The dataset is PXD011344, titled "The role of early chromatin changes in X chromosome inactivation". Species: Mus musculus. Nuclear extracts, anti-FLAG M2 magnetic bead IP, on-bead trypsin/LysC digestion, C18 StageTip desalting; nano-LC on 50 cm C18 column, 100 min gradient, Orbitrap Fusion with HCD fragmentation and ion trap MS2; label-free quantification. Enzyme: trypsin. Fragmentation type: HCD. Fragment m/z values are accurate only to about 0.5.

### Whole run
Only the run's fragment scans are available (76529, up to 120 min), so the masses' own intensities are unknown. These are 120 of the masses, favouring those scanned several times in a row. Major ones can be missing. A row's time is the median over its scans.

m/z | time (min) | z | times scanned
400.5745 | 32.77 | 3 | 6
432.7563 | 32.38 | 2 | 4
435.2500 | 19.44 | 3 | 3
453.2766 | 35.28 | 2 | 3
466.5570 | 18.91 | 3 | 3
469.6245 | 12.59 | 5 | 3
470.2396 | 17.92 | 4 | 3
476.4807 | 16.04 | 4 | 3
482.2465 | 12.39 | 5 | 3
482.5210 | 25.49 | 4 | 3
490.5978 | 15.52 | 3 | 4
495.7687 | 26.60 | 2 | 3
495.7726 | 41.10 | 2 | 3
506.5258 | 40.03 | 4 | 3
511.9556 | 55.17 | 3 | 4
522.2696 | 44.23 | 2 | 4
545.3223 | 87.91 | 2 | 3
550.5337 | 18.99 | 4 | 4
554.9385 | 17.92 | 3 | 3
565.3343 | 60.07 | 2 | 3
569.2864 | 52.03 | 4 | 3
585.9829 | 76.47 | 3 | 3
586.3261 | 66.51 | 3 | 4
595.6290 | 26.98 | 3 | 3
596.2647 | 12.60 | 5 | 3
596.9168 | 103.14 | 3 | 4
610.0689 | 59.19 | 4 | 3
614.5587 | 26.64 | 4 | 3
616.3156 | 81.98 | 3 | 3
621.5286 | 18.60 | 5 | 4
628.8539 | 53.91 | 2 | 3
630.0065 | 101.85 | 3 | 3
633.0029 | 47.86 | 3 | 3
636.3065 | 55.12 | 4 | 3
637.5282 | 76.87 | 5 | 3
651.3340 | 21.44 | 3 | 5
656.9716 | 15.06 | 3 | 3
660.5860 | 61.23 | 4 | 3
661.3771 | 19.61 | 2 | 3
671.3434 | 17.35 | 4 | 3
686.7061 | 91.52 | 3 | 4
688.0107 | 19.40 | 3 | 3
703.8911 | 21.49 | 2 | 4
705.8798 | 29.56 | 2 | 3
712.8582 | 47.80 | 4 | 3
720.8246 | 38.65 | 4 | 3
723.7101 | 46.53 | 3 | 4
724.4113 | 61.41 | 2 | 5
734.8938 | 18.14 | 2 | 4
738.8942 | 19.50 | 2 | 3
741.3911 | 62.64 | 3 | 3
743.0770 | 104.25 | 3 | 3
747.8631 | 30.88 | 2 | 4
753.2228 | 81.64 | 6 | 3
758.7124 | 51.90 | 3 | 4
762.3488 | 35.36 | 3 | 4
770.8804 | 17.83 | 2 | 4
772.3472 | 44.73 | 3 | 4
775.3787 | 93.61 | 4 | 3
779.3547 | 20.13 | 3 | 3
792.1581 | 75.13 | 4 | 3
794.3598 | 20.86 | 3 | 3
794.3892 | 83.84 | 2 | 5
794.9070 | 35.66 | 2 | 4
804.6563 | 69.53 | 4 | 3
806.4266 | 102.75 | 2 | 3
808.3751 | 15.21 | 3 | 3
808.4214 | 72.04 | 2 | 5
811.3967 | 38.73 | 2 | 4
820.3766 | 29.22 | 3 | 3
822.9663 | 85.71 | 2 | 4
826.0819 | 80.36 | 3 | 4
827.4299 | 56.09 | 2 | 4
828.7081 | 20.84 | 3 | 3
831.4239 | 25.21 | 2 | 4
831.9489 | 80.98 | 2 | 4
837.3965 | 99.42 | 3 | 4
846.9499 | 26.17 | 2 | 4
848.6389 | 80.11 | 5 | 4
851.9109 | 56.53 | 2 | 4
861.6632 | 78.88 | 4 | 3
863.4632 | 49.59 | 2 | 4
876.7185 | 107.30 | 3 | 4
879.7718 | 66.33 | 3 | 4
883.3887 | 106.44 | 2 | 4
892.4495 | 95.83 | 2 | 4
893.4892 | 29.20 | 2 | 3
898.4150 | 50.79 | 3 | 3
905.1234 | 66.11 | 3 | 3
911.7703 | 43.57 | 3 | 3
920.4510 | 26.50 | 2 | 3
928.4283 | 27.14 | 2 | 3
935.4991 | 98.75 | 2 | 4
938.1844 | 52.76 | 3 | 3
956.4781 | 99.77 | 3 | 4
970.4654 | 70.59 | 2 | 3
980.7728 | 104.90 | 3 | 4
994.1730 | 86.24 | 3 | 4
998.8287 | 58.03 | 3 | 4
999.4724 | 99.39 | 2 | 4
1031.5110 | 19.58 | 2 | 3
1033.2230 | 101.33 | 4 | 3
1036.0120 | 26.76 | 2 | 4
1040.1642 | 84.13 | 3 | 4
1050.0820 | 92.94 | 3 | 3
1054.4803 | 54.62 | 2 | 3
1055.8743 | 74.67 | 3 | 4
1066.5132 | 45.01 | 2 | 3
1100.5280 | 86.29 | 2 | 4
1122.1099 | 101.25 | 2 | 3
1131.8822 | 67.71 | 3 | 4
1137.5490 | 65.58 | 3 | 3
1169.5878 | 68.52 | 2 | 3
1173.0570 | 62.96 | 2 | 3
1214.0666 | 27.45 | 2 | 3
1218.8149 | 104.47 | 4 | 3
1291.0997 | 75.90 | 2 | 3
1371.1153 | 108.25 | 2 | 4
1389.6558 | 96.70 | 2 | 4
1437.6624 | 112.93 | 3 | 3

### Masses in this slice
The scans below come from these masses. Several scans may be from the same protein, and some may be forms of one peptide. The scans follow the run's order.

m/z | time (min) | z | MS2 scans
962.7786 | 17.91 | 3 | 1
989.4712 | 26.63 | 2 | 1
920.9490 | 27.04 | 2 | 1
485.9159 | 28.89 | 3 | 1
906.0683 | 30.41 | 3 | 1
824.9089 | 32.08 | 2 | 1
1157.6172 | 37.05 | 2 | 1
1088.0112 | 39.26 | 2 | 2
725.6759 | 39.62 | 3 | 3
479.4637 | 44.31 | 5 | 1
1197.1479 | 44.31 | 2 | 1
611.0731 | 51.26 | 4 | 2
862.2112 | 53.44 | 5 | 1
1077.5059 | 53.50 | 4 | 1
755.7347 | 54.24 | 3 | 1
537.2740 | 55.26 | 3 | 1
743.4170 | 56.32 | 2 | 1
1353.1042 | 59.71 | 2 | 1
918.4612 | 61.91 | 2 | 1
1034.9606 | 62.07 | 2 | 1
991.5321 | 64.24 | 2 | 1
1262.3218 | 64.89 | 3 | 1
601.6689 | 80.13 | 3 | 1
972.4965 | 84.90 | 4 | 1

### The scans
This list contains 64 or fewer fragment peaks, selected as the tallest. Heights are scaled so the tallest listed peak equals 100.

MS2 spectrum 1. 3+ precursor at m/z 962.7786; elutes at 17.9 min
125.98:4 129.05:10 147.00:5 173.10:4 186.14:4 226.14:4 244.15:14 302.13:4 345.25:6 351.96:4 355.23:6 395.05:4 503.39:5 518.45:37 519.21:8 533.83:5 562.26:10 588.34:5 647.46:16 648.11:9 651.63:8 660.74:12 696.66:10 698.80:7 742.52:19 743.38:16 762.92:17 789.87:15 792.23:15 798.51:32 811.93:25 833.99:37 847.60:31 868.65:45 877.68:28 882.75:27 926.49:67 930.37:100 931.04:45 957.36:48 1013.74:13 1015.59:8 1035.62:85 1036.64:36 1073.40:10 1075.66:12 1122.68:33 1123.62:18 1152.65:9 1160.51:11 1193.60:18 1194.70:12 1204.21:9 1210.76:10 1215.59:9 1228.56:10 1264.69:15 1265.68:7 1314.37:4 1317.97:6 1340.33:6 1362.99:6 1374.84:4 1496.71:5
Fragment assignments:
147.00,y1 +K
244.15,y2 +P
345.25,y3 +T
173.10,y3++
503.39,y5 +AS
742.52,y8 +PAA
1035.62,y11 +PPV
518.45,y11++
1122.68,y12 +S
1193.60,y13 +A
1264.69,y14 +A
129.05,b2 +GA
660.74,b13++
811.93,b16++ +ACQ
847.60,b17++ +A
882.75,b18++ +A
926.49,b19++ +S
1073.40,b22++ +PPV
226.14,y2-H2O
1374.84,y15-H2O
647.46,b14-H3PO4++
698.80,b15-H3PO4++
798.51,b17-H3PO4++
833.99,b18-H3PO4++
877.68,b19-H3PO4++
696.66,b14++ or y15++
762.92,b16-H3PO4++ or b25-H3PO4+++
930.37,p-H3PO4+++
1036.64,y11 M+1
1123.62,y12 M+1
1194.70,y13 M+1
1265.68,y14 M+1
Top candidate: GAS[Phospho]PNRSTSASSHACQAASPPVPAAASTPK (prob. 30%) or GASPNRSTSAS[Phospho]SHACQAASPPVPAAASTPK (prob. 20%) or GASPNRSTSASS[Phospho]HACQAASPPVPAAASTPK (prob. 20%) or GASPNRSTS[Phospho]ASSHACQAASPPVPAAASTPK (prob. 5%)
Too few site-determining ions to place the modification firmly.
From: Dystonin (Dst, Q91ZU6), if the peptide is right

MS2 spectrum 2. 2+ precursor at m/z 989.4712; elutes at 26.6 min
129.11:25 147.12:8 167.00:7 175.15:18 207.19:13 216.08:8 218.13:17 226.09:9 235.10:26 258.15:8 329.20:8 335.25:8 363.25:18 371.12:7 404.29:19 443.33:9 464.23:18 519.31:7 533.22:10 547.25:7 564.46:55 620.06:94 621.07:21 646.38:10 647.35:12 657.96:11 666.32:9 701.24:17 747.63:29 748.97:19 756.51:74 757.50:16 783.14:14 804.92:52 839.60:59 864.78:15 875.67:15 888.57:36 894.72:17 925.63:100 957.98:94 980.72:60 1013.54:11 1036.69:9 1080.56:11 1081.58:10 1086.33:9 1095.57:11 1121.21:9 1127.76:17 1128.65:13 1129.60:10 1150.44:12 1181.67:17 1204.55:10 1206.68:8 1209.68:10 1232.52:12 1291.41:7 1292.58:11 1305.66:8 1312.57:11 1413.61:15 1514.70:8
Fragment assignments:
147.12,y1 +K
218.13,y2 +A
404.29,y4 +GE
533.22,y5 +E
646.38,y6 +L
1080.56,y10
1181.67,y11 +T
1312.57,y12 +M
1413.61,y13 +T
1514.70,y14 +T
925.63,y17++ +PHT
129.11,b2 +GA
226.09,b3 +P
363.25,b4 +H
464.23,b5 +T
666.32,b7 +TT
329.20,y3-H2O
547.25,b6-H2O
335.25,a4
980.72,p-H2O++
Top candidate: GAPHTTTMTTTMTLEGEAK (prob. 99%)
From: Dystonin (Dst, Q91ZU6)

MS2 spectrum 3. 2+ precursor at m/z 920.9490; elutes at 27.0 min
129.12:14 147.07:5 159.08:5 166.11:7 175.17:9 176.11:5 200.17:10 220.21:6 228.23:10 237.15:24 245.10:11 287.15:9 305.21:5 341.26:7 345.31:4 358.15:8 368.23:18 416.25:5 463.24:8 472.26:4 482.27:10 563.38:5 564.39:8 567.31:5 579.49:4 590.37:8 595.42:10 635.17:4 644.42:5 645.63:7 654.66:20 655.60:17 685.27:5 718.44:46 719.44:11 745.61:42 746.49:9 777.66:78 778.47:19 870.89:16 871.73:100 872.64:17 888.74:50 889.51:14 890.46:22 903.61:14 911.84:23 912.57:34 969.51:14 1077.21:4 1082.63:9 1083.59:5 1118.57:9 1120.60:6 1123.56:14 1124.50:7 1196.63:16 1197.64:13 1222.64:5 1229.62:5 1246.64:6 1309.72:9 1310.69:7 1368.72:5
Fragment assignments:
147.07,y1 +K
305.21,y3 +GT
463.24,y5 +GT
718.44,y8 +PSA
890.46,y10 +GD
1118.57,y12 +EV
1246.64,y13 +Q
871.73,y17++
237.15,b2 +VH
368.23,b3 +M
482.27,b4 +N
595.42,b5 +L
1123.56,b10
129.12,y1-H2O
287.15,y3-H2O
1229.62,y13-NH3
567.31,a5
911.84,p-H2O++
719.44,y8 M+1
1124.50,b10 M+1
Top candidate: VHMNLQEVGDPSAGTGTK (prob. 99%)
From: Dystonin (Dst, Q91ZU6)

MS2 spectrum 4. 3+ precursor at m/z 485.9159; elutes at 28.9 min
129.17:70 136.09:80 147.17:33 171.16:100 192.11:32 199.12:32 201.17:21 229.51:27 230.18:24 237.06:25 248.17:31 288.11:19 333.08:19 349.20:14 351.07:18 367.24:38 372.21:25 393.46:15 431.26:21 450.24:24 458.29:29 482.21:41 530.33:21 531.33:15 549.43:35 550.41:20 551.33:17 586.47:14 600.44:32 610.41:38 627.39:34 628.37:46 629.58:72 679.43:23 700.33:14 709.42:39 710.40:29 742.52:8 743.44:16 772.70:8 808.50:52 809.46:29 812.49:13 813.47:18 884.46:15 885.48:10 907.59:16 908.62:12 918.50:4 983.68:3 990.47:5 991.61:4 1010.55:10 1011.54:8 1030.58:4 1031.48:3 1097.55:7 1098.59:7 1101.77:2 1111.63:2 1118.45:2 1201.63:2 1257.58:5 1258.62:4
Fragment assignments:
147.17,y1 +K
367.24,y3 +YG
482.21,y4 +D
610.41,y5 +K
709.42,y6 +V
808.50,y7 +V
907.59,y8 +V
1010.55,y9 +C
1097.55,y10 +S
549.43,y10++
1257.58,y12 +GC
629.58,y12++
199.12,b2 +VV
129.17,y1-H2O
349.20,y3-H2O
171.16,a2
136.09,imm(Y)
809.46,y7 M+1
908.62,y8 M+1
1011.54,y9 M+1
1258.62,y12 M+1
Top candidate: VVGCSCVVVKDYGK (prob. 99%)
From: Small ribosomal subunit protein eS12 (Rps12, P63323)

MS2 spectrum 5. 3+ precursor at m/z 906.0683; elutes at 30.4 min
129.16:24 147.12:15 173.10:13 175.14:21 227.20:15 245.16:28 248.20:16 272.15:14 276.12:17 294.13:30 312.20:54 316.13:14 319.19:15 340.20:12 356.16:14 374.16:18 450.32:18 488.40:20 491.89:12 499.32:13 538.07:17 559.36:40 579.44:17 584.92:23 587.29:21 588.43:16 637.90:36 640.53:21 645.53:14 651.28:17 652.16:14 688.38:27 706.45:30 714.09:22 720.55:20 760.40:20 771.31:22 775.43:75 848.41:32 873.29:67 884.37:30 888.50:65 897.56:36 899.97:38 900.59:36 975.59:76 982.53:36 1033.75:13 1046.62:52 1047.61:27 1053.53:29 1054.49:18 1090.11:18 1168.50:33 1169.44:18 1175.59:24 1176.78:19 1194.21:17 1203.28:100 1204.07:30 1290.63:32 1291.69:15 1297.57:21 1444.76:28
Fragment assignments:
147.12,y1 +K
248.20,y2 +T
319.19,y3 +A
450.32,y4 +M
587.29,y5 +H
688.38,y6 +T
775.43,y7 +S
888.50,y8 +L
975.59,y9 +S
488.40,y9++
1046.62,y10 +A
1175.59,y11 +E
1290.63,y12 +D
1033.75,y19++
1090.11,y20++ +L
1203.28,y22++ +PE
848.41,y23+++ +H
175.14,b2 +SS
312.20,b3 +H
651.28,b6 +PEL
982.53,b9 +TTE
491.89,b9++
1053.53,b10 +A
1168.50,b11 +D
584.92,b11++
1297.57,b12 +E
714.09,b13++ +E
771.31,b14++ +D
129.16,y1-H2O
1194.21,y22-H2O++
640.53,b12-H2O++
294.13,b3-H2O or y5++
1047.61,y10 M+1
1054.49,b10 M+1
1169.44,b11 M+1
1176.78,y11 M+1
1291.69,y12 M+1
Top candidate: SSHPELTTEADEEDEASLSTHMATK (prob. 99%)
From: Dystonin (Dst, Q91ZU6)

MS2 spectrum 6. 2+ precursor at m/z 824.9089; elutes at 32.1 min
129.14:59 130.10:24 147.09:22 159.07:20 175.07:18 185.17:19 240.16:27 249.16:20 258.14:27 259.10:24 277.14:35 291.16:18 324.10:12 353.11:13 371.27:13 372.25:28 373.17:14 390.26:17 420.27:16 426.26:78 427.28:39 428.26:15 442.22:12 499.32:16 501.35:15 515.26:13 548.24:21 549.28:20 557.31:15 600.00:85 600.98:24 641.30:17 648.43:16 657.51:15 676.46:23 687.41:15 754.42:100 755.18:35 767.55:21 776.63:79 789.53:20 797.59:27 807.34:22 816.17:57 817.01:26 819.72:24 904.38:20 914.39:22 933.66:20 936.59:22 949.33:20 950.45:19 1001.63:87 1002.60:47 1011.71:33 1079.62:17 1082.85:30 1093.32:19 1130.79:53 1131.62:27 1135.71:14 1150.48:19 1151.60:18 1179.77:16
Fragment assignments:
147.09,y1 +K
291.16,y3 +GS
420.27,y4 +E
548.24,y5 +Q
789.53,y7 +KL
904.38,y8 +D
1001.63,y9 +P
1130.79,y10 +E
277.14,b2 +EF
390.26,b3 +L
648.43,b5 +EE
129.14,y1-H2O
372.25,b3-H2O
249.16,a2
501.35,b4-H2O or y9++
816.17,p-H2O++
1002.60,y9 M+1
1131.62,y10 M+1
Top candidate: EFLEEPDKLQEGSK (prob. 99%)
From: ORC ubiquitin ligase 1 (Obi1, Q8K2Y0)

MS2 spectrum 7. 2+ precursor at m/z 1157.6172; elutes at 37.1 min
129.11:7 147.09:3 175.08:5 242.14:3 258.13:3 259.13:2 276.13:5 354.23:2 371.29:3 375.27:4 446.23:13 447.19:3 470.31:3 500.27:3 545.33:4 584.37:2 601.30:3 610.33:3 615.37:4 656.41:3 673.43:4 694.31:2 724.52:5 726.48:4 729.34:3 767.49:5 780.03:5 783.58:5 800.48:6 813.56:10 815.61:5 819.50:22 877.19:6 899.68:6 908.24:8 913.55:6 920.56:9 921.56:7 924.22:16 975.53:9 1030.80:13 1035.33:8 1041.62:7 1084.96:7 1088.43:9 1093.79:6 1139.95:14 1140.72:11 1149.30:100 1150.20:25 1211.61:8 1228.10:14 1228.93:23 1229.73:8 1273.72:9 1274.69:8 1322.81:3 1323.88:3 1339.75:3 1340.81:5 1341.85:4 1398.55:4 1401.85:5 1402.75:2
Fragment assignments:
147.09,y1 +K
276.13,y2 +E
375.27,y3 +V
446.23,y4 +A
545.33,y5 +V
673.43,y6 +Q
975.53,y9 +SSQ
1088.43,y10 +I
1273.72,y12 +GQ
1401.85,y13 +Q
908.24,y17++
1093.79,y20++ +LEE
242.14,b2 +QL
371.29,b3 +E
500.27,b4 +E
601.30,b5 +T
729.34,b6 +K
800.48,b7 +A
913.55,b8 +L
1041.62,b9 +Q
1339.75,b12 +GQI
129.11,y1-H2O
258.13,y2-H2O
656.41,y6-NH3
354.23,b3-NH3
584.37,b5-NH3
1322.81,b12-NH3
447.19,y4 M+1
1274.69,y12 M+1
1402.75,y13 M+1
Top candidate: QLEETKALQGQISSQQVAVEK (prob. 99%)
From: Dystonin (Dst, Q91ZU6)

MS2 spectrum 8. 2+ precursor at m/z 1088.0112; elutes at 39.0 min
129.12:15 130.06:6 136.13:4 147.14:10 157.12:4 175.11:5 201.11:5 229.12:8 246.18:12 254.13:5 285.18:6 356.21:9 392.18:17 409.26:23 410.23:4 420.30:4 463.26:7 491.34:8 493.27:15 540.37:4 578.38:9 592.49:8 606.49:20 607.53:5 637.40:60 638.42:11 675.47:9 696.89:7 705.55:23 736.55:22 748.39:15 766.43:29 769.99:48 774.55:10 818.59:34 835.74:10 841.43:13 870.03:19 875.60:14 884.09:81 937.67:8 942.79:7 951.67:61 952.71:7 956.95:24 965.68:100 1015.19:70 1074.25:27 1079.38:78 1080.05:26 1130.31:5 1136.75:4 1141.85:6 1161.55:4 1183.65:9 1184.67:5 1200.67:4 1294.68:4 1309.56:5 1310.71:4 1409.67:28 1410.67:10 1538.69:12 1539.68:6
Fragment assignments:
147.14,y1 +K
246.18,y2 +V
409.26,y3 +Y
540.37,y4 +M
637.40,y5 +P
748.39,y6 +E[Dehydrated]
285.18,b2 +RQ
356.21,b3 +A
1538.69,b14
769.99,b14++
818.59,b15++ +P
884.09,b16++ +M
965.68,b17++ +Y
1015.19,b18++ +V
229.12,y2-NH3
392.18,y3-NH3
491.34,b4-H2O
1294.68,b12-H2O
1409.67,b13-H2O
129.12,a1 or y1-H2O
1079.38,p-H2O++
136.13,imm(Y)
410.23,y3 M+1
638.42,y5 M+1
1539.68,b14 M+1
Top candidate: RQAH[Oxidation]LCVLASNCDE[Dehydrated]PMYVK (prob. 90%)
From: Small ribosomal subunit protein eS12 (Rps12, P63323)

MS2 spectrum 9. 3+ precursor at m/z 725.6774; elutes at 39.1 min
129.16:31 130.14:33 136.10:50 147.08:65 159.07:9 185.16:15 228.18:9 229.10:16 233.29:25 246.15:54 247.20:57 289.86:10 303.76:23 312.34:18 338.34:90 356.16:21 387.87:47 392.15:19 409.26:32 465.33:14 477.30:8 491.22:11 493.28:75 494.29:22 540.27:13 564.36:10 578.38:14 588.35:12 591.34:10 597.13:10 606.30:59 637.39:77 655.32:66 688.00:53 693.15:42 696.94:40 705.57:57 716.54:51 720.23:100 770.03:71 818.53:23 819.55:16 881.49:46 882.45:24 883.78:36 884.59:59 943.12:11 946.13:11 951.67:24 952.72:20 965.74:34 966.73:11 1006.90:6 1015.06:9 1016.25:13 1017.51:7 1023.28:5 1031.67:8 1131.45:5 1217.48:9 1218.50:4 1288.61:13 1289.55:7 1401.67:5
Fragment assignments:
147.08,y1 +K
246.15,y2 +V
409.26,y3 +Y
946.13,y17++
356.16,b3 +RQA
493.28,b4 +H
247.20,b4++
606.30,b5 +L
303.76,b5++
597.13,b11++
883.78,b16++
965.74,b17++ +Y
1015.06,b18++ +V
228.18,y2-H2O
229.10,y2-NH3
1006.90,b18-NH3++
578.38,a5
129.16,a1 or y1-H2O
392.15,y3-NH3 or y6++
465.33,b13+++ or a4
588.35,b5-H2O or b11-H2O++
136.10,imm(Y)
494.29,b4 M+1
Top candidate: RQAHLCVLASNCD[Dehydrated]EPM[Oxidation]YVK (prob. 45%) or RQAHLCVLASNCDE[Dehydrated]PM[Oxidation]YVK (prob. 20%) or RQAHLCVLAS[Dehydrated]NCDEPM[Oxidation]YVK (prob. 10%)
Too few site-determining ions to place the modification firmly.
From: Small ribosomal subunit protein eS12 (Rps12, P63323), if the peptide is right

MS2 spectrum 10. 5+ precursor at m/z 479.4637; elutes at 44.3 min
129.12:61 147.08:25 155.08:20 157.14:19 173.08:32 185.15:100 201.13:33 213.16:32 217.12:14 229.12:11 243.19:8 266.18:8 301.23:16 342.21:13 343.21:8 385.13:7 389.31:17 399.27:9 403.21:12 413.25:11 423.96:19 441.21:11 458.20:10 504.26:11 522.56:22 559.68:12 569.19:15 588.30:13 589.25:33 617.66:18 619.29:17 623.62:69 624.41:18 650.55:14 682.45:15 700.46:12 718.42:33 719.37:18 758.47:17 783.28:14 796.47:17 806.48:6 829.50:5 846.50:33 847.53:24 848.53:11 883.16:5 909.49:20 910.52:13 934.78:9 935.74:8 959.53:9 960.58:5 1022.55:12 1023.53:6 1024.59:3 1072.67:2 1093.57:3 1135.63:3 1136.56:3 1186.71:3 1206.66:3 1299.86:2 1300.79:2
Fragment assignments:
147.08,y1 +K
389.31,y3 +NK
504.26,y4 +D
619.29,y5 +D
718.42,y6 +V
846.50,y7 +K
423.96,y7++
959.53,y8 +I
1072.67,y9 +L
1186.71,y10 +N
1299.86,y11 +I
650.55,y11++
783.28,y13++ +HQ
522.56,y13+++
883.16,y15++ +AE
589.25,y15+++
934.78,y16++ +C
623.62,y16+++
213.16,b2 +LV
342.21,b3 +E
413.25,b4 +A
700.46,b7 +LCA
129.12,y1-H2O
682.45,b7-H2O
185.15,a2
719.37,y6 M+1
960.58,y8 M+1
1300.79,y11 M+1
Top candidate: LVEALCAEHQINLIKVDDNKK (prob. 99%)
From: Small ribosomal subunit protein eS12 (Rps12, P63323)

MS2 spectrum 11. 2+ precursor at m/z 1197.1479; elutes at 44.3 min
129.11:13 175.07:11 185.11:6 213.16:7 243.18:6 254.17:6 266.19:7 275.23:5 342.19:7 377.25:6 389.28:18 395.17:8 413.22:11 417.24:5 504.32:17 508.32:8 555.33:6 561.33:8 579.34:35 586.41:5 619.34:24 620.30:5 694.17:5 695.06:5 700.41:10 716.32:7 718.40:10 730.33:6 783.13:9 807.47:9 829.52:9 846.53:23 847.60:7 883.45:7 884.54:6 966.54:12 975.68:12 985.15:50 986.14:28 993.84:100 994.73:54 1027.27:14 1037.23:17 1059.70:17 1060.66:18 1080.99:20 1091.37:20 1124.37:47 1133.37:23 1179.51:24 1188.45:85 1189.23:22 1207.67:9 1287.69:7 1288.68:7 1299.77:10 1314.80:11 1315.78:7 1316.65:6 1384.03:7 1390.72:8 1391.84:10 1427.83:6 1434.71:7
Same neutral mass as scan 10, in a different charge state and at about the same time. Shared peaks include scan 10's b7, y3, y4, y5, y6, y7, y11 and y13++.
Fragment assignments:
275.23,y2 +KK
389.28,y3 +N
504.32,y4 +D
619.34,y5 +D
718.40,y6 +V
846.53,y7 +K
1299.77,y11
1427.83,y12 +Q
783.13,y13++ +H
1091.37,y19++
213.16,b2 +LV
342.19,b3 +E
413.22,b4 +A
700.41,b7 +LCA
966.54,b9 +EH
1207.67,b11 +QI
1434.71,b13 +NL
1124.37,b20++
129.11,y1-H2O
395.17,b4-H2O
508.32,b5-H2O
185.11,a2
829.52,b8 or y7-NH3
1188.45,p-H2O++
620.30,y5 M+1
Top candidate: LVEALCAEHQINLIKVDDNKK (prob. 99%)
From: Small ribosomal subunit protein eS12 (Rps12, P63323)

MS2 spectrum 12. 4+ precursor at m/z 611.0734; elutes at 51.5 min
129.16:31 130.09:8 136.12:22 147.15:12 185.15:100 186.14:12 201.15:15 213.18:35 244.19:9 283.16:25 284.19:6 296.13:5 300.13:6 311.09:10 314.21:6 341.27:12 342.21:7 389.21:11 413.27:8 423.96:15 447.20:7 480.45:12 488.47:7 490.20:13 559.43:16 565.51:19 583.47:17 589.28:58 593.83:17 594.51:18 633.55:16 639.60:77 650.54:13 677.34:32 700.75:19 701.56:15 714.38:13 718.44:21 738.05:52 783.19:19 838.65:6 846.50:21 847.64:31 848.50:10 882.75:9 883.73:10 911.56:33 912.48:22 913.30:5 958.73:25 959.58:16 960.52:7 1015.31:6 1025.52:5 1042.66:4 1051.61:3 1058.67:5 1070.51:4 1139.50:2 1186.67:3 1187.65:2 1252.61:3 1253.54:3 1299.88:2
Compared with scan 10, this peptide measures about 47.98 Da heavier. Shared peaks include that scan's y7, y7++, y8, y10, y11, y11++, y13++ and y15+++. Moved by the same mass, divided by the ion's charge: that scan's y16++ to 958.73, y16+++ to 639.60.
Fragment assignments:
147.15,y1 +K
389.21,y3 +NK
718.44,y6 +VDD
846.50,y7 +K
423.96,y7++
959.58,y8 +I
480.45,y8++
1186.67,y10 +NL
593.83,y10++
1299.88,y11 +I
650.54,y11++
714.38,y12++ +Q
783.19,y13++ +H
847.64,y14++ +E
565.51,y14+++
589.28,y15+++ +A
958.73,y16++ +C[Trioxidation]
639.60,y16+++
1015.31,y17++ +L
700.75,y18+++ +A
213.18,b2 +LV
413.27,b4 +EA
677.34,b6 +LC[Trioxidation]
129.16,y1-H2O
838.65,y14-H2O++
185.15,a2
314.21,a3
1187.65,y10 M+1
Top candidate: LVEALC[Trioxidation]AEHQINLIKVDDNKK (prob. 90%)
From: Small ribosomal subunit protein eS12 (Rps12, P63323)

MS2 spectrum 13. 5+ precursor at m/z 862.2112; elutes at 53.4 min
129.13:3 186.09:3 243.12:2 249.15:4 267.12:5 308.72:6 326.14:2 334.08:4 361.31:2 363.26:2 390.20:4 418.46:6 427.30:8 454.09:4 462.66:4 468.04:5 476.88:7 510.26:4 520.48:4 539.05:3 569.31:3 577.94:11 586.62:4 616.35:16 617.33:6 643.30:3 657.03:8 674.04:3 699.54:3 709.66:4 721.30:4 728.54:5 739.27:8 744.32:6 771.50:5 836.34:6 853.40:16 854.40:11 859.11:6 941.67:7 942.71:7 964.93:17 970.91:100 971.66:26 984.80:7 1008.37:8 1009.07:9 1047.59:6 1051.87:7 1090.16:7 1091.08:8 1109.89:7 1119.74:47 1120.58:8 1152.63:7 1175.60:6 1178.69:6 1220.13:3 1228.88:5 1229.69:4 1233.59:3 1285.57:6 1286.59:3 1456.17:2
Fragment assignments:
390.20,y4
616.35,y6 +PE
308.72,y6++
744.32,y7 +Q
1047.59,y10 +GVF
1175.60,y12 +GA
657.03,y13++ +H
771.50,y15++ +TQ
970.91,y27+++
267.12,b2 +EH
510.26,b5 +GGE
739.27,b7 +TQ
853.40,b8 +N
427.30,b8++
476.88,b9++ +V
577.94,b11++ +SD
1285.57,b12 +M
643.30,b12++
249.15,b2-H2O
363.26,b4-H2O
721.30,b7-H2O
964.93,y27-NH3+++ or y27-H2O+++
617.33,y6 M+1
1286.59,b12 M+1
Top candidate: EHGGETQNVSDMIPLDKTHSYSPLETQHGAGVFQPESAGR (prob. 99%)
From: Dystonin (Dst, Q91ZU6)

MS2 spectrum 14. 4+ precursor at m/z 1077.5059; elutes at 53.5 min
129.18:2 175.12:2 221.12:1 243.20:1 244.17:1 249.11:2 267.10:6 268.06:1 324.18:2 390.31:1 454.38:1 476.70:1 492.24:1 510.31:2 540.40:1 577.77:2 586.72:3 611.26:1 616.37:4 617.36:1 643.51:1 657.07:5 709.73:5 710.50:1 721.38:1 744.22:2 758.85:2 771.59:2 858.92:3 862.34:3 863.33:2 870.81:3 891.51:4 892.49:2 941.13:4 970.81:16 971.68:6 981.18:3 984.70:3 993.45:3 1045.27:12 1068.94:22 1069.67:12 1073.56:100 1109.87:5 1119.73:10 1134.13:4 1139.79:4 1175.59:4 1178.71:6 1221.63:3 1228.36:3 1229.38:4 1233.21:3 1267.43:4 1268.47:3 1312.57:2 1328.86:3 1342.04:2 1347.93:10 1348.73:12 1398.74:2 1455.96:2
Same neutral mass as scan 13, in a different charge state and at about the same time. Recurring here: that scan's b2, b11++, y6, y12, y13++, y15++ and y27+++.
Fragment assignments:
616.37,y6
891.51,y8 +FQ
1175.59,y12
1312.57,y13 +H
657.07,y13++
771.59,y15++ +TQ
941.13,y18++ +PLE
984.70,y19++ +S
1109.87,y21++ +SY
970.81,y27+++
1233.21,y34+++
1328.86,y37+++ +GET
1347.93,y38+++ +G
267.10,b2 +EH
324.18,b3 +G
577.77,b11++
1398.74,b13 +MI
249.11,b2-H2O
1045.27,b28+++ or b19++
617.36,y6 M+1
Top candidate: EHGGETQNVSDMIPLDKTHSYSPLETQHGAGVFQPESAGR (prob. 99%)
From: Dystonin (Dst, Q91ZU6)

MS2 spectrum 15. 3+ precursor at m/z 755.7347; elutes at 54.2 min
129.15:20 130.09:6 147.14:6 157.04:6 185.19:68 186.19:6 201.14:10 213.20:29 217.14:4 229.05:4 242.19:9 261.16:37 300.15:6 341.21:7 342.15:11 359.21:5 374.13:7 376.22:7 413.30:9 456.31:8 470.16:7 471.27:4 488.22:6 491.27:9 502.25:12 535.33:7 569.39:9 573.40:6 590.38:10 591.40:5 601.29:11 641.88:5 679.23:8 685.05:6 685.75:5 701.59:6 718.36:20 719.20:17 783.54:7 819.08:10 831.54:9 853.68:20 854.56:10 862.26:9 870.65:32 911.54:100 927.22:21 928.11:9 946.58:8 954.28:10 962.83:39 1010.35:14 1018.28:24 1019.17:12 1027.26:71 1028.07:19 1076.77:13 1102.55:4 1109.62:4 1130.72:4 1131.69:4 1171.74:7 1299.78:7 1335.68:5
Compared with scan 11, the neutral mass is about 128.10 Da lighter. Recurring here: scan 11's b2, b3 and b4. Moved by the same mass: that scan's y2 to 147.14 (y1 here), y3 to 261.16 (y2 here), y4 to 376.22 (y3 here), y5 to 491.27 (y4 here), y6 to 590.38 (y5 here).
Fragment assignments:
147.14,y1 +K
261.16,y2 +N
376.22,y3 +D
491.27,y4 +D
590.38,y5 +V
718.36,y6 +K
831.54,y7 +I
1171.74,y10 +INL
1299.78,y11 +Q
783.54,y13++ +EH
819.08,y14++ +A
870.65,y15++ +C
927.22,y16++ +L
962.83,y17++ +A
1027.26,y18++ +E
685.05,y18+++
1076.77,y19++ +V
213.20,b2 +LV
342.15,b3 +E
413.30,b4 +A
129.15,y1-H2O
359.21,y3-NH3
185.19,a2
601.29,a6
591.40,y5 M+1
Top candidate: LVEALCAEHQINLIKVDDNK (prob. 99%)
From: Small ribosomal subunit protein eS12 (Rps12, P63323)

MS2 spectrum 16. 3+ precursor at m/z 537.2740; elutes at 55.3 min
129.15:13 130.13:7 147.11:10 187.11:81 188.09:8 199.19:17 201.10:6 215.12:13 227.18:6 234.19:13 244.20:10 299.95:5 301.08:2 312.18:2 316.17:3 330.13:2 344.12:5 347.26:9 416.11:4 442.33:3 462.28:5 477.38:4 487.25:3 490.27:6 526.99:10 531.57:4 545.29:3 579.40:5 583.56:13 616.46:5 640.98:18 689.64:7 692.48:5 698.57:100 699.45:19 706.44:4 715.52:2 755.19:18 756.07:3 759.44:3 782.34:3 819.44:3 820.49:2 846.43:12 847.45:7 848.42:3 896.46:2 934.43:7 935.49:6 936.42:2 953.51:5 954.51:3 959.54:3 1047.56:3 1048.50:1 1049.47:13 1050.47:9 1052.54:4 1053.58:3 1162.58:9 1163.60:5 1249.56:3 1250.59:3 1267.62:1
Fragment assignments:
147.11,y1 +K
234.19,y2 +S
347.26,y3 +L
462.28,y4 +D
896.46,y7 +RYD
953.51,y8 +G
477.38,y8++
1052.54,y9 +V
526.99,y9++
583.56,y10++ +I
640.98,y11++ +D
698.57,y12++ +D
755.19,y13++ +L
215.12,b2 +TL
330.13,b3 +D
129.15,y1-H2O
312.18,b3-H2O
187.11,a2
954.51,y8 M+1
1053.58,y9 M+1
Top candidate: TLDDIVGRYDDLSK (prob. 99%)
From: Dystonin (Dst, Q91ZU6)

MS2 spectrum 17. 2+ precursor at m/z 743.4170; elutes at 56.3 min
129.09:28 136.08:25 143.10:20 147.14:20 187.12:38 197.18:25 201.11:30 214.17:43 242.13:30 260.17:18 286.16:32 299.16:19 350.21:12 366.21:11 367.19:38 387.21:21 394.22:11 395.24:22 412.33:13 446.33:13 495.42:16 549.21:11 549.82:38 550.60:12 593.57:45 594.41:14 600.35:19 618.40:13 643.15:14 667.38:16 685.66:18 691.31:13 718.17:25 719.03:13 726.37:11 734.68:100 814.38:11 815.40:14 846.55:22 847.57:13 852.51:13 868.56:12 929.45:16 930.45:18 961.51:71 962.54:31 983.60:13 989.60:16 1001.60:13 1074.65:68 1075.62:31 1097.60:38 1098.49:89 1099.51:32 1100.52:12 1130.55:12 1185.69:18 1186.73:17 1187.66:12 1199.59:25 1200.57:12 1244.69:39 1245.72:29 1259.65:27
Fragment assignments:
147.14,y1 +K
260.17,y2 +L
446.33,y4 +SV
618.40,y6 +TA
367.19,y7++ +N
846.55,y8 +N
961.51,y9 +D
1074.65,y10 +I
1187.66,y11 +I
1244.69,y12 +G
242.13,b2 +QL
299.16,b3 +G
412.33,b4 +I
868.56,b8
129.09,y1-H2O
600.35,y6-H2O
394.22,b4-H2O
395.24,b4-NH3
214.17,a2
734.68,p-H2O++
847.57,y8 M+1
962.54,y9 M+1
1075.62,y10 M+1
1245.72,y12 M+1
Top candidate: QLGIIDNNTASVLK (prob. 98%)
From: Dystonin (Dst, Q91ZU6)

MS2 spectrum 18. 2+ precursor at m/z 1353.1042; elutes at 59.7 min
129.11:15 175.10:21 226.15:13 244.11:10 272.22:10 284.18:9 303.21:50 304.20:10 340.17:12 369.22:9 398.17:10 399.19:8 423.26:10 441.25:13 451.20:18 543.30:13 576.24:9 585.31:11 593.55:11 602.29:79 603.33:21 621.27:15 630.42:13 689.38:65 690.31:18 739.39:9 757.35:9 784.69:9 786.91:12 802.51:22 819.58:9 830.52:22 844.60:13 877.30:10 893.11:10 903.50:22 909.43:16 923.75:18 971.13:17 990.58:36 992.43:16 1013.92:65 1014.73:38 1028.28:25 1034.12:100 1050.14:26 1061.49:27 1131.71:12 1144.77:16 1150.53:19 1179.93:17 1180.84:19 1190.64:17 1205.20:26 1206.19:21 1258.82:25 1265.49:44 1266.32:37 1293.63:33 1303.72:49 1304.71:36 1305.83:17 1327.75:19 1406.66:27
Fragment assignments:
175.10,y1 +R
303.21,y2 +Q
602.29,y5 +PSD
689.38,y6 +S
802.51,y7 +L
903.50,y8 +T
990.58,y9 +S
1190.64,y11 +EA
1293.63,y12 +C
1406.66,y13 +L
1034.12,y19++
451.20,b4
585.31,y5-NH3
621.27,b6-H2O
423.26,a4
1061.49,b10-H2O or y10
603.33,y5 M+1
690.31,y6 M+1
Top candidate: FSDTSTPQNTGYLCEASTLSPSDQR (prob. 99%)
From: Dystonin (Dst, Q91ZU6)

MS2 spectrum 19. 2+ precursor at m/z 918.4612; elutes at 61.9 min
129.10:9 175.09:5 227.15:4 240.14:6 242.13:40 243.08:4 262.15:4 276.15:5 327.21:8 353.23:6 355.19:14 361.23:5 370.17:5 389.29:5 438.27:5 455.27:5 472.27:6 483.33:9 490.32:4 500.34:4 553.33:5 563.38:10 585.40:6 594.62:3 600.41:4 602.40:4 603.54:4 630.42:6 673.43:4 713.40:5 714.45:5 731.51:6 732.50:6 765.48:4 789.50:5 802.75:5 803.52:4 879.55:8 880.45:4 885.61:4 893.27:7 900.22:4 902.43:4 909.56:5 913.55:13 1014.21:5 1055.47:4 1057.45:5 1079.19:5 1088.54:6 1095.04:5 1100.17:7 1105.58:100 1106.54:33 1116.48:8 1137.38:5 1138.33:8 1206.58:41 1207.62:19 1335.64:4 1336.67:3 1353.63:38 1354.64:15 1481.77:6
Fragment assignments:
175.09,y1 +R
262.15,y2 +S
563.38,y5 +STL
765.48,y7 +SD
879.55,y8 +N
1105.58,y10 +PE
553.33,y10++
1206.58,y11 +T
1353.63,y12 +F
1481.77,y13 +Q
129.10,b2 +AG
242.13,b3 +I
355.19,b4 +L
483.33,b5 +Q
630.42,b6 +F
731.51,b7 +T
1088.54,y10-NH3
1335.64,y12-H2O
713.40,b7-H2O
714.45,b7-NH3
327.21,a4
455.27,a5
602.40,a6
909.56,p-H2O++
880.45,y8 M+1
1106.54,y10 M+1
1207.62,y11 M+1
1354.64,y12 M+1
Top candidate: AGILQFTPENSDSTLSR (prob. 99%)
From: Dystonin (Dst, Q91ZU6)

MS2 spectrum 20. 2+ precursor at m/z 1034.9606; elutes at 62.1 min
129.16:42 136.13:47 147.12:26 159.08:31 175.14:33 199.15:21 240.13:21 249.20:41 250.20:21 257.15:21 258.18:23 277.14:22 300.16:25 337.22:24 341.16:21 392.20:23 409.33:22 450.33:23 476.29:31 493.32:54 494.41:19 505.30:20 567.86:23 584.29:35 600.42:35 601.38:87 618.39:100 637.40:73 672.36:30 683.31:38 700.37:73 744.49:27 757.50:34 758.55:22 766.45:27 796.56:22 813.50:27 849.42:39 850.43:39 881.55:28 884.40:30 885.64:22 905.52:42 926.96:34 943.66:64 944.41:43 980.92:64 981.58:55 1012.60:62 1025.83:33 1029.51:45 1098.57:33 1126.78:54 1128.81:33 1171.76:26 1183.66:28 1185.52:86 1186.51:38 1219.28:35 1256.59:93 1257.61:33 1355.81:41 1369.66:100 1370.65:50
Compared with scan 8, this peptide measures about 106.10 Da lighter. Recurring here: scan 8's y1, y3 and y5.
Fragment assignments:
147.12,y1 +K
409.33,y3 +YV
637.40,y5 +PM
766.45,y6 +E
881.55,y7 +D
1098.57,y9 +NC
1185.52,y10 +S
1256.59,y11 +A
1369.66,y12 +L
337.22,b3 +QAH
450.33,b4 +L
601.38,b5 +C[Trioxidation]
700.37,b6 +V
813.50,b7 +L
884.40,b8 +A
129.16,y1-H2O
392.20,y3-NH3
584.29,b5-NH3
683.31,b6-NH3
796.56,b7-NH3
672.36,a6
1025.83,p-H2O++
136.13,imm(Y)
1186.51,y10 M+1
1257.61,y11 M+1
1370.65,y12 M+1
Top candidate: QAHLC[Trioxidation]VLASNCDEPMYVK (prob. 90%)
From: Small ribosomal subunit protein eS12 (Rps12, P63323)

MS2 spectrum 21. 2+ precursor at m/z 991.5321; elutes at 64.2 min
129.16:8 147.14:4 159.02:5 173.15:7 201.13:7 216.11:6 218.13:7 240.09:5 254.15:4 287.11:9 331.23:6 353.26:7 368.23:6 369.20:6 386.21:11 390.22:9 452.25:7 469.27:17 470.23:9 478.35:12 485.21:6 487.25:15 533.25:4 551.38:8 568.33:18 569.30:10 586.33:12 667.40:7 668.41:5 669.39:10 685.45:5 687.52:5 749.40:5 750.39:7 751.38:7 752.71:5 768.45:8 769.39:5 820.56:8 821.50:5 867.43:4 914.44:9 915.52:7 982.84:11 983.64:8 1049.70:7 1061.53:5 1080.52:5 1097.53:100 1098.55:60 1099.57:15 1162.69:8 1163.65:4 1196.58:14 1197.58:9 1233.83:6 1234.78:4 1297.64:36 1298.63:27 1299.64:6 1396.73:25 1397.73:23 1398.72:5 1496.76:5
Fragment assignments:
147.14,y1 +K
218.13,y2 +A
331.23,y3 +L
478.35,y4 +F
1049.70,y9
1233.83,y11 +AL
386.21,b3 +KEQ
533.25,b4 +F
749.40,b6 +SE
1061.53,b9 +ALQ
129.16,y1-H2O
201.13,y2-NH3
240.09,b2-H2O
368.23,b3-H2O
982.84,p-H2O++
1234.78,y11 M+1
Top candidate: KEQFSEALQTTQIFLAK (prob. 90%)
From: Dystonin (Dst, Q91ZU6)

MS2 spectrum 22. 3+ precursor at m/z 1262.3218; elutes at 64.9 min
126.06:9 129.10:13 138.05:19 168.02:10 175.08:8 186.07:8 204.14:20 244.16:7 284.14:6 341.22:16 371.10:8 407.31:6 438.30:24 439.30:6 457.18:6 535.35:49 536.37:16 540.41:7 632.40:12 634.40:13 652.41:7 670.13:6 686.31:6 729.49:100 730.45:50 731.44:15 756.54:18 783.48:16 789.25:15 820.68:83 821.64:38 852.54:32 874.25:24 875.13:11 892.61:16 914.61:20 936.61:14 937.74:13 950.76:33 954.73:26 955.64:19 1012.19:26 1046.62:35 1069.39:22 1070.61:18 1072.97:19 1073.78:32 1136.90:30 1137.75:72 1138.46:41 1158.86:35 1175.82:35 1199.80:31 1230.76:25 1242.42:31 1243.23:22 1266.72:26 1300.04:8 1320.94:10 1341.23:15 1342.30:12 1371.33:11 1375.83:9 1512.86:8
Fragment assignments:
1012.19,y18++
1136.90,y20++ +HL
1371.33,y24++
914.61,y24+++
652.41,b12++
1230.76,b22++
756.54,y7 or b14++
Top candidate: CALNSKILSIMEAHHLSSDRRPRPSEVPAQSPTR with an M+1 precursor (prob. 25%) or CALN[Deamidated]SKILSIMEAHHLSSDRRPRPSEVPAQSPTR (prob. 10%) or HLSTGTMTGLAIQYALNIAFSEAEGARPLRENVPR with an M+1 precursor (prob. 5%)
From: Ankyrin repeat domain-containing protein 27 (Ankrd27, Q3UMR0), if the peptide is right

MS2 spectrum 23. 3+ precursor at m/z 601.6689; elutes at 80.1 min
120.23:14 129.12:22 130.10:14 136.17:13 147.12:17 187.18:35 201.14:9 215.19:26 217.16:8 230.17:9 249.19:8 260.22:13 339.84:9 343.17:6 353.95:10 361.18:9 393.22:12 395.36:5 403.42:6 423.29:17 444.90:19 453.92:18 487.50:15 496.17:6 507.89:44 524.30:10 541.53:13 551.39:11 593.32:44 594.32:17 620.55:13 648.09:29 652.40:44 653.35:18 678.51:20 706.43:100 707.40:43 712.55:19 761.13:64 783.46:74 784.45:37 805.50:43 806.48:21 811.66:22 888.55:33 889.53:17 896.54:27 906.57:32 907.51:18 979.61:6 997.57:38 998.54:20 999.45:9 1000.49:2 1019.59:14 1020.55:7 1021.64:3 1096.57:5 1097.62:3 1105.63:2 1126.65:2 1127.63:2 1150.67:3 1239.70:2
Fragment assignments:
147.12,y1 +K
260.22,y2 +I
423.29,y3 +Y
551.39,y4 +Q
652.40,y5 +T
783.46,y6 +M
896.54,y7 +L
997.57,y8 +T
1096.57,y9 +V
593.32,b5
706.43,b6 +L
353.95,b6++
805.50,b7 +V
403.42,b7++
906.57,b8 +T
453.92,b8++
1019.59,b9 +L
1150.67,b10 +M
129.12,y1-H2O
979.61,y8-H2O
888.55,b8-H2O
444.90,b8-H2O++
230.17,a2
393.22,a3
136.17,imm(Y)
594.32,b5 M+1
653.35,y5 M+1
707.40,b6 M+1
784.45,y6 M+1
806.48,b7 M+1
889.53,b8-H2O M+1
907.51,b8 M+1
998.54,y8 M+1
1020.55,b9 M+1
1097.62,y9 M+1
Top candidate: TRYTALVTLMTQYIK with an M+1 precursor (prob. 99%)
From: Dystonin (Dst, Q91ZU6)

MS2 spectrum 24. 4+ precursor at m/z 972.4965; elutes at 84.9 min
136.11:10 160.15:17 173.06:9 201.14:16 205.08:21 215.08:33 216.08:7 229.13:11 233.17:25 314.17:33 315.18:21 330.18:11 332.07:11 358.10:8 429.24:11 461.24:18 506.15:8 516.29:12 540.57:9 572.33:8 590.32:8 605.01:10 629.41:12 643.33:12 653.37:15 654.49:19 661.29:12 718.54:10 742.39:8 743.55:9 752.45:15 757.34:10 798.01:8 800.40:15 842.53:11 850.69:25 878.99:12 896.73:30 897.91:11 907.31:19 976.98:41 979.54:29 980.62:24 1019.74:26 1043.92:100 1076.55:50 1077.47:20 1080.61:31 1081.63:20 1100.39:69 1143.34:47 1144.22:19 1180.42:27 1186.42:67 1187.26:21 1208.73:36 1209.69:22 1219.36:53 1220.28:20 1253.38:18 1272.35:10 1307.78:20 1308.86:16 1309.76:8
Fragment assignments:
429.24,y4
516.29,y5 +S
653.37,y6 +H
752.45,y7 +V
979.54,y10 +GGI
1080.61,y11 +T
1208.73,y12 +Q
605.01,y12++
1307.78,y13 +V
654.49,y13++
850.69,y16++ +TYQ
907.31,y17++ +L
1272.35,y24++
976.98,y28+++
1019.74,y29+++ +E
1076.55,y31+++ +VA
1100.39,y32+++ +A
1143.34,y33+++ +E
1186.42,y34+++ +E
1219.36,y35+++ +V
233.17,b2 +MT
332.07,b3 +V
461.24,b4 +E
590.32,b5 +E
661.29,b6 +A
201.14,y2-NH3
314.17,b3-H2O
572.33,b5-H2O
643.33,b6-H2O
742.39,b7-H2O
205.08,a2
215.08,b2-H2O or y4++
718.54,y14++ or y21-H2O+++
136.11,imm(Y)
1081.63,y11 M+1
1209.69,y12 M+1
1308.86,y13 M+1
Top candidate: MTVEEAVAEGVIDRDTASSILTYQVQTGGIVHSNPAK (prob. 99%)
From: Dystonin (Dst, Q91ZU6)

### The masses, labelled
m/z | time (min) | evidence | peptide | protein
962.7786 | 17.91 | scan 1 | GAS[Phospho]PNRSTSASSHACQAASPPVPAAASTPK (only a guess) | Dst, if the peptide is right
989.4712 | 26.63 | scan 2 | GAPHTTTMTTTMTLEGEAK | Dst
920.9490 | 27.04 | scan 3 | VHMNLQEVGDPSAGTGTK | Dst
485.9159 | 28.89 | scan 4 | VVGCSCVVVKDYGK | Rps12
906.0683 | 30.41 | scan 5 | SSHPELTTEADEEDEASLSTHMATK | Dst
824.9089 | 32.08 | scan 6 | EFLEEPDKLQEGSK | Obi1
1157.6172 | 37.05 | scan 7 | QLEETKALQGQISSQQVAVEK | Dst
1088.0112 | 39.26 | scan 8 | RQAH[Oxidation]LCVLASNCDE[Dehydrated]PMYVK | Rps12
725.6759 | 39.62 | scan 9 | RQAHLCVLASNCD[Dehydrated]EPM[Oxidation]YVK (only a guess) | Rps12, if the peptide is right
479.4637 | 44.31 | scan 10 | LVEALCAEHQINLIKVDDNKK | Rps12
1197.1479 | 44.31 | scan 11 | LVEALCAEHQINLIKVDDNKK | Rps12
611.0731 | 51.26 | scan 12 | LVEALC[Trioxidation]AEHQINLIKVDDNKK | Rps12
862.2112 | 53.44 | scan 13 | EHGGETQNVSDMIPLDKTHSYSPLETQHGAGVFQPESAGR | Dst
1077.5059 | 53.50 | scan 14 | EHGGETQNVSDMIPLDKTHSYSPLETQHGAGVFQPESAGR | Dst
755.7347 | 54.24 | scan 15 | LVEALCAEHQINLIKVDDNK | Rps12
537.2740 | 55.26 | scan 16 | TLDDIVGRYDDLSK | Dst
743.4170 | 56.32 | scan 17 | QLGIIDNNTASVLK | Dst
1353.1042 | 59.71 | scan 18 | FSDTSTPQNTGYLCEASTLSPSDQR | Dst
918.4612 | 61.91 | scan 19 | AGILQFTPENSDSTLSR | Dst
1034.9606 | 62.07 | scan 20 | QAHLC[Trioxidation]VLASNCDEPMYVK | Rps12
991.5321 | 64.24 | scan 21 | KEQFSEALQTTQIFLAK | Dst
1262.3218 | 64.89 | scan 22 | CALNSKILSIMEAHHLSSDRRPRPSEVPAQSPTR with an M+1 precursor (only a guess) | Ankrd27, if the peptide is right
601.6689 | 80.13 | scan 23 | TRYTALVTLMTQYIK with an M+1 precursor | Dst
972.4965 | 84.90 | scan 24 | MTVEEAVAEGVIDRDTASSILTYQVQTGGIVHSNPAK | Dst

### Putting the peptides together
- Scans 2, 3, 5, 7, 13, 14, 16, 17, 18, 19, 21, 23 and 24: 12 peptides of Dystonin (Dst, Q91ZU6). These scans cover residues 1404-1418, 1484-1500, 1792-1828, 1913-1926, 2222-2246, 2610-2649, 2657-2681, 2835-2853, 2989-3005, 3093-3110, 4016-4036 and 4061-4074 of its 7393 residues. Scan 1 may belong here too.
- Scans 4, 8, 10, 11, 12, 15 and 20: 5 peptides of Small ribosomal subunit protein eS12 (Rps12, P63323). These scans cover residues 45-84 and 103-116 of its 132 residues. Scan 9 may belong here too.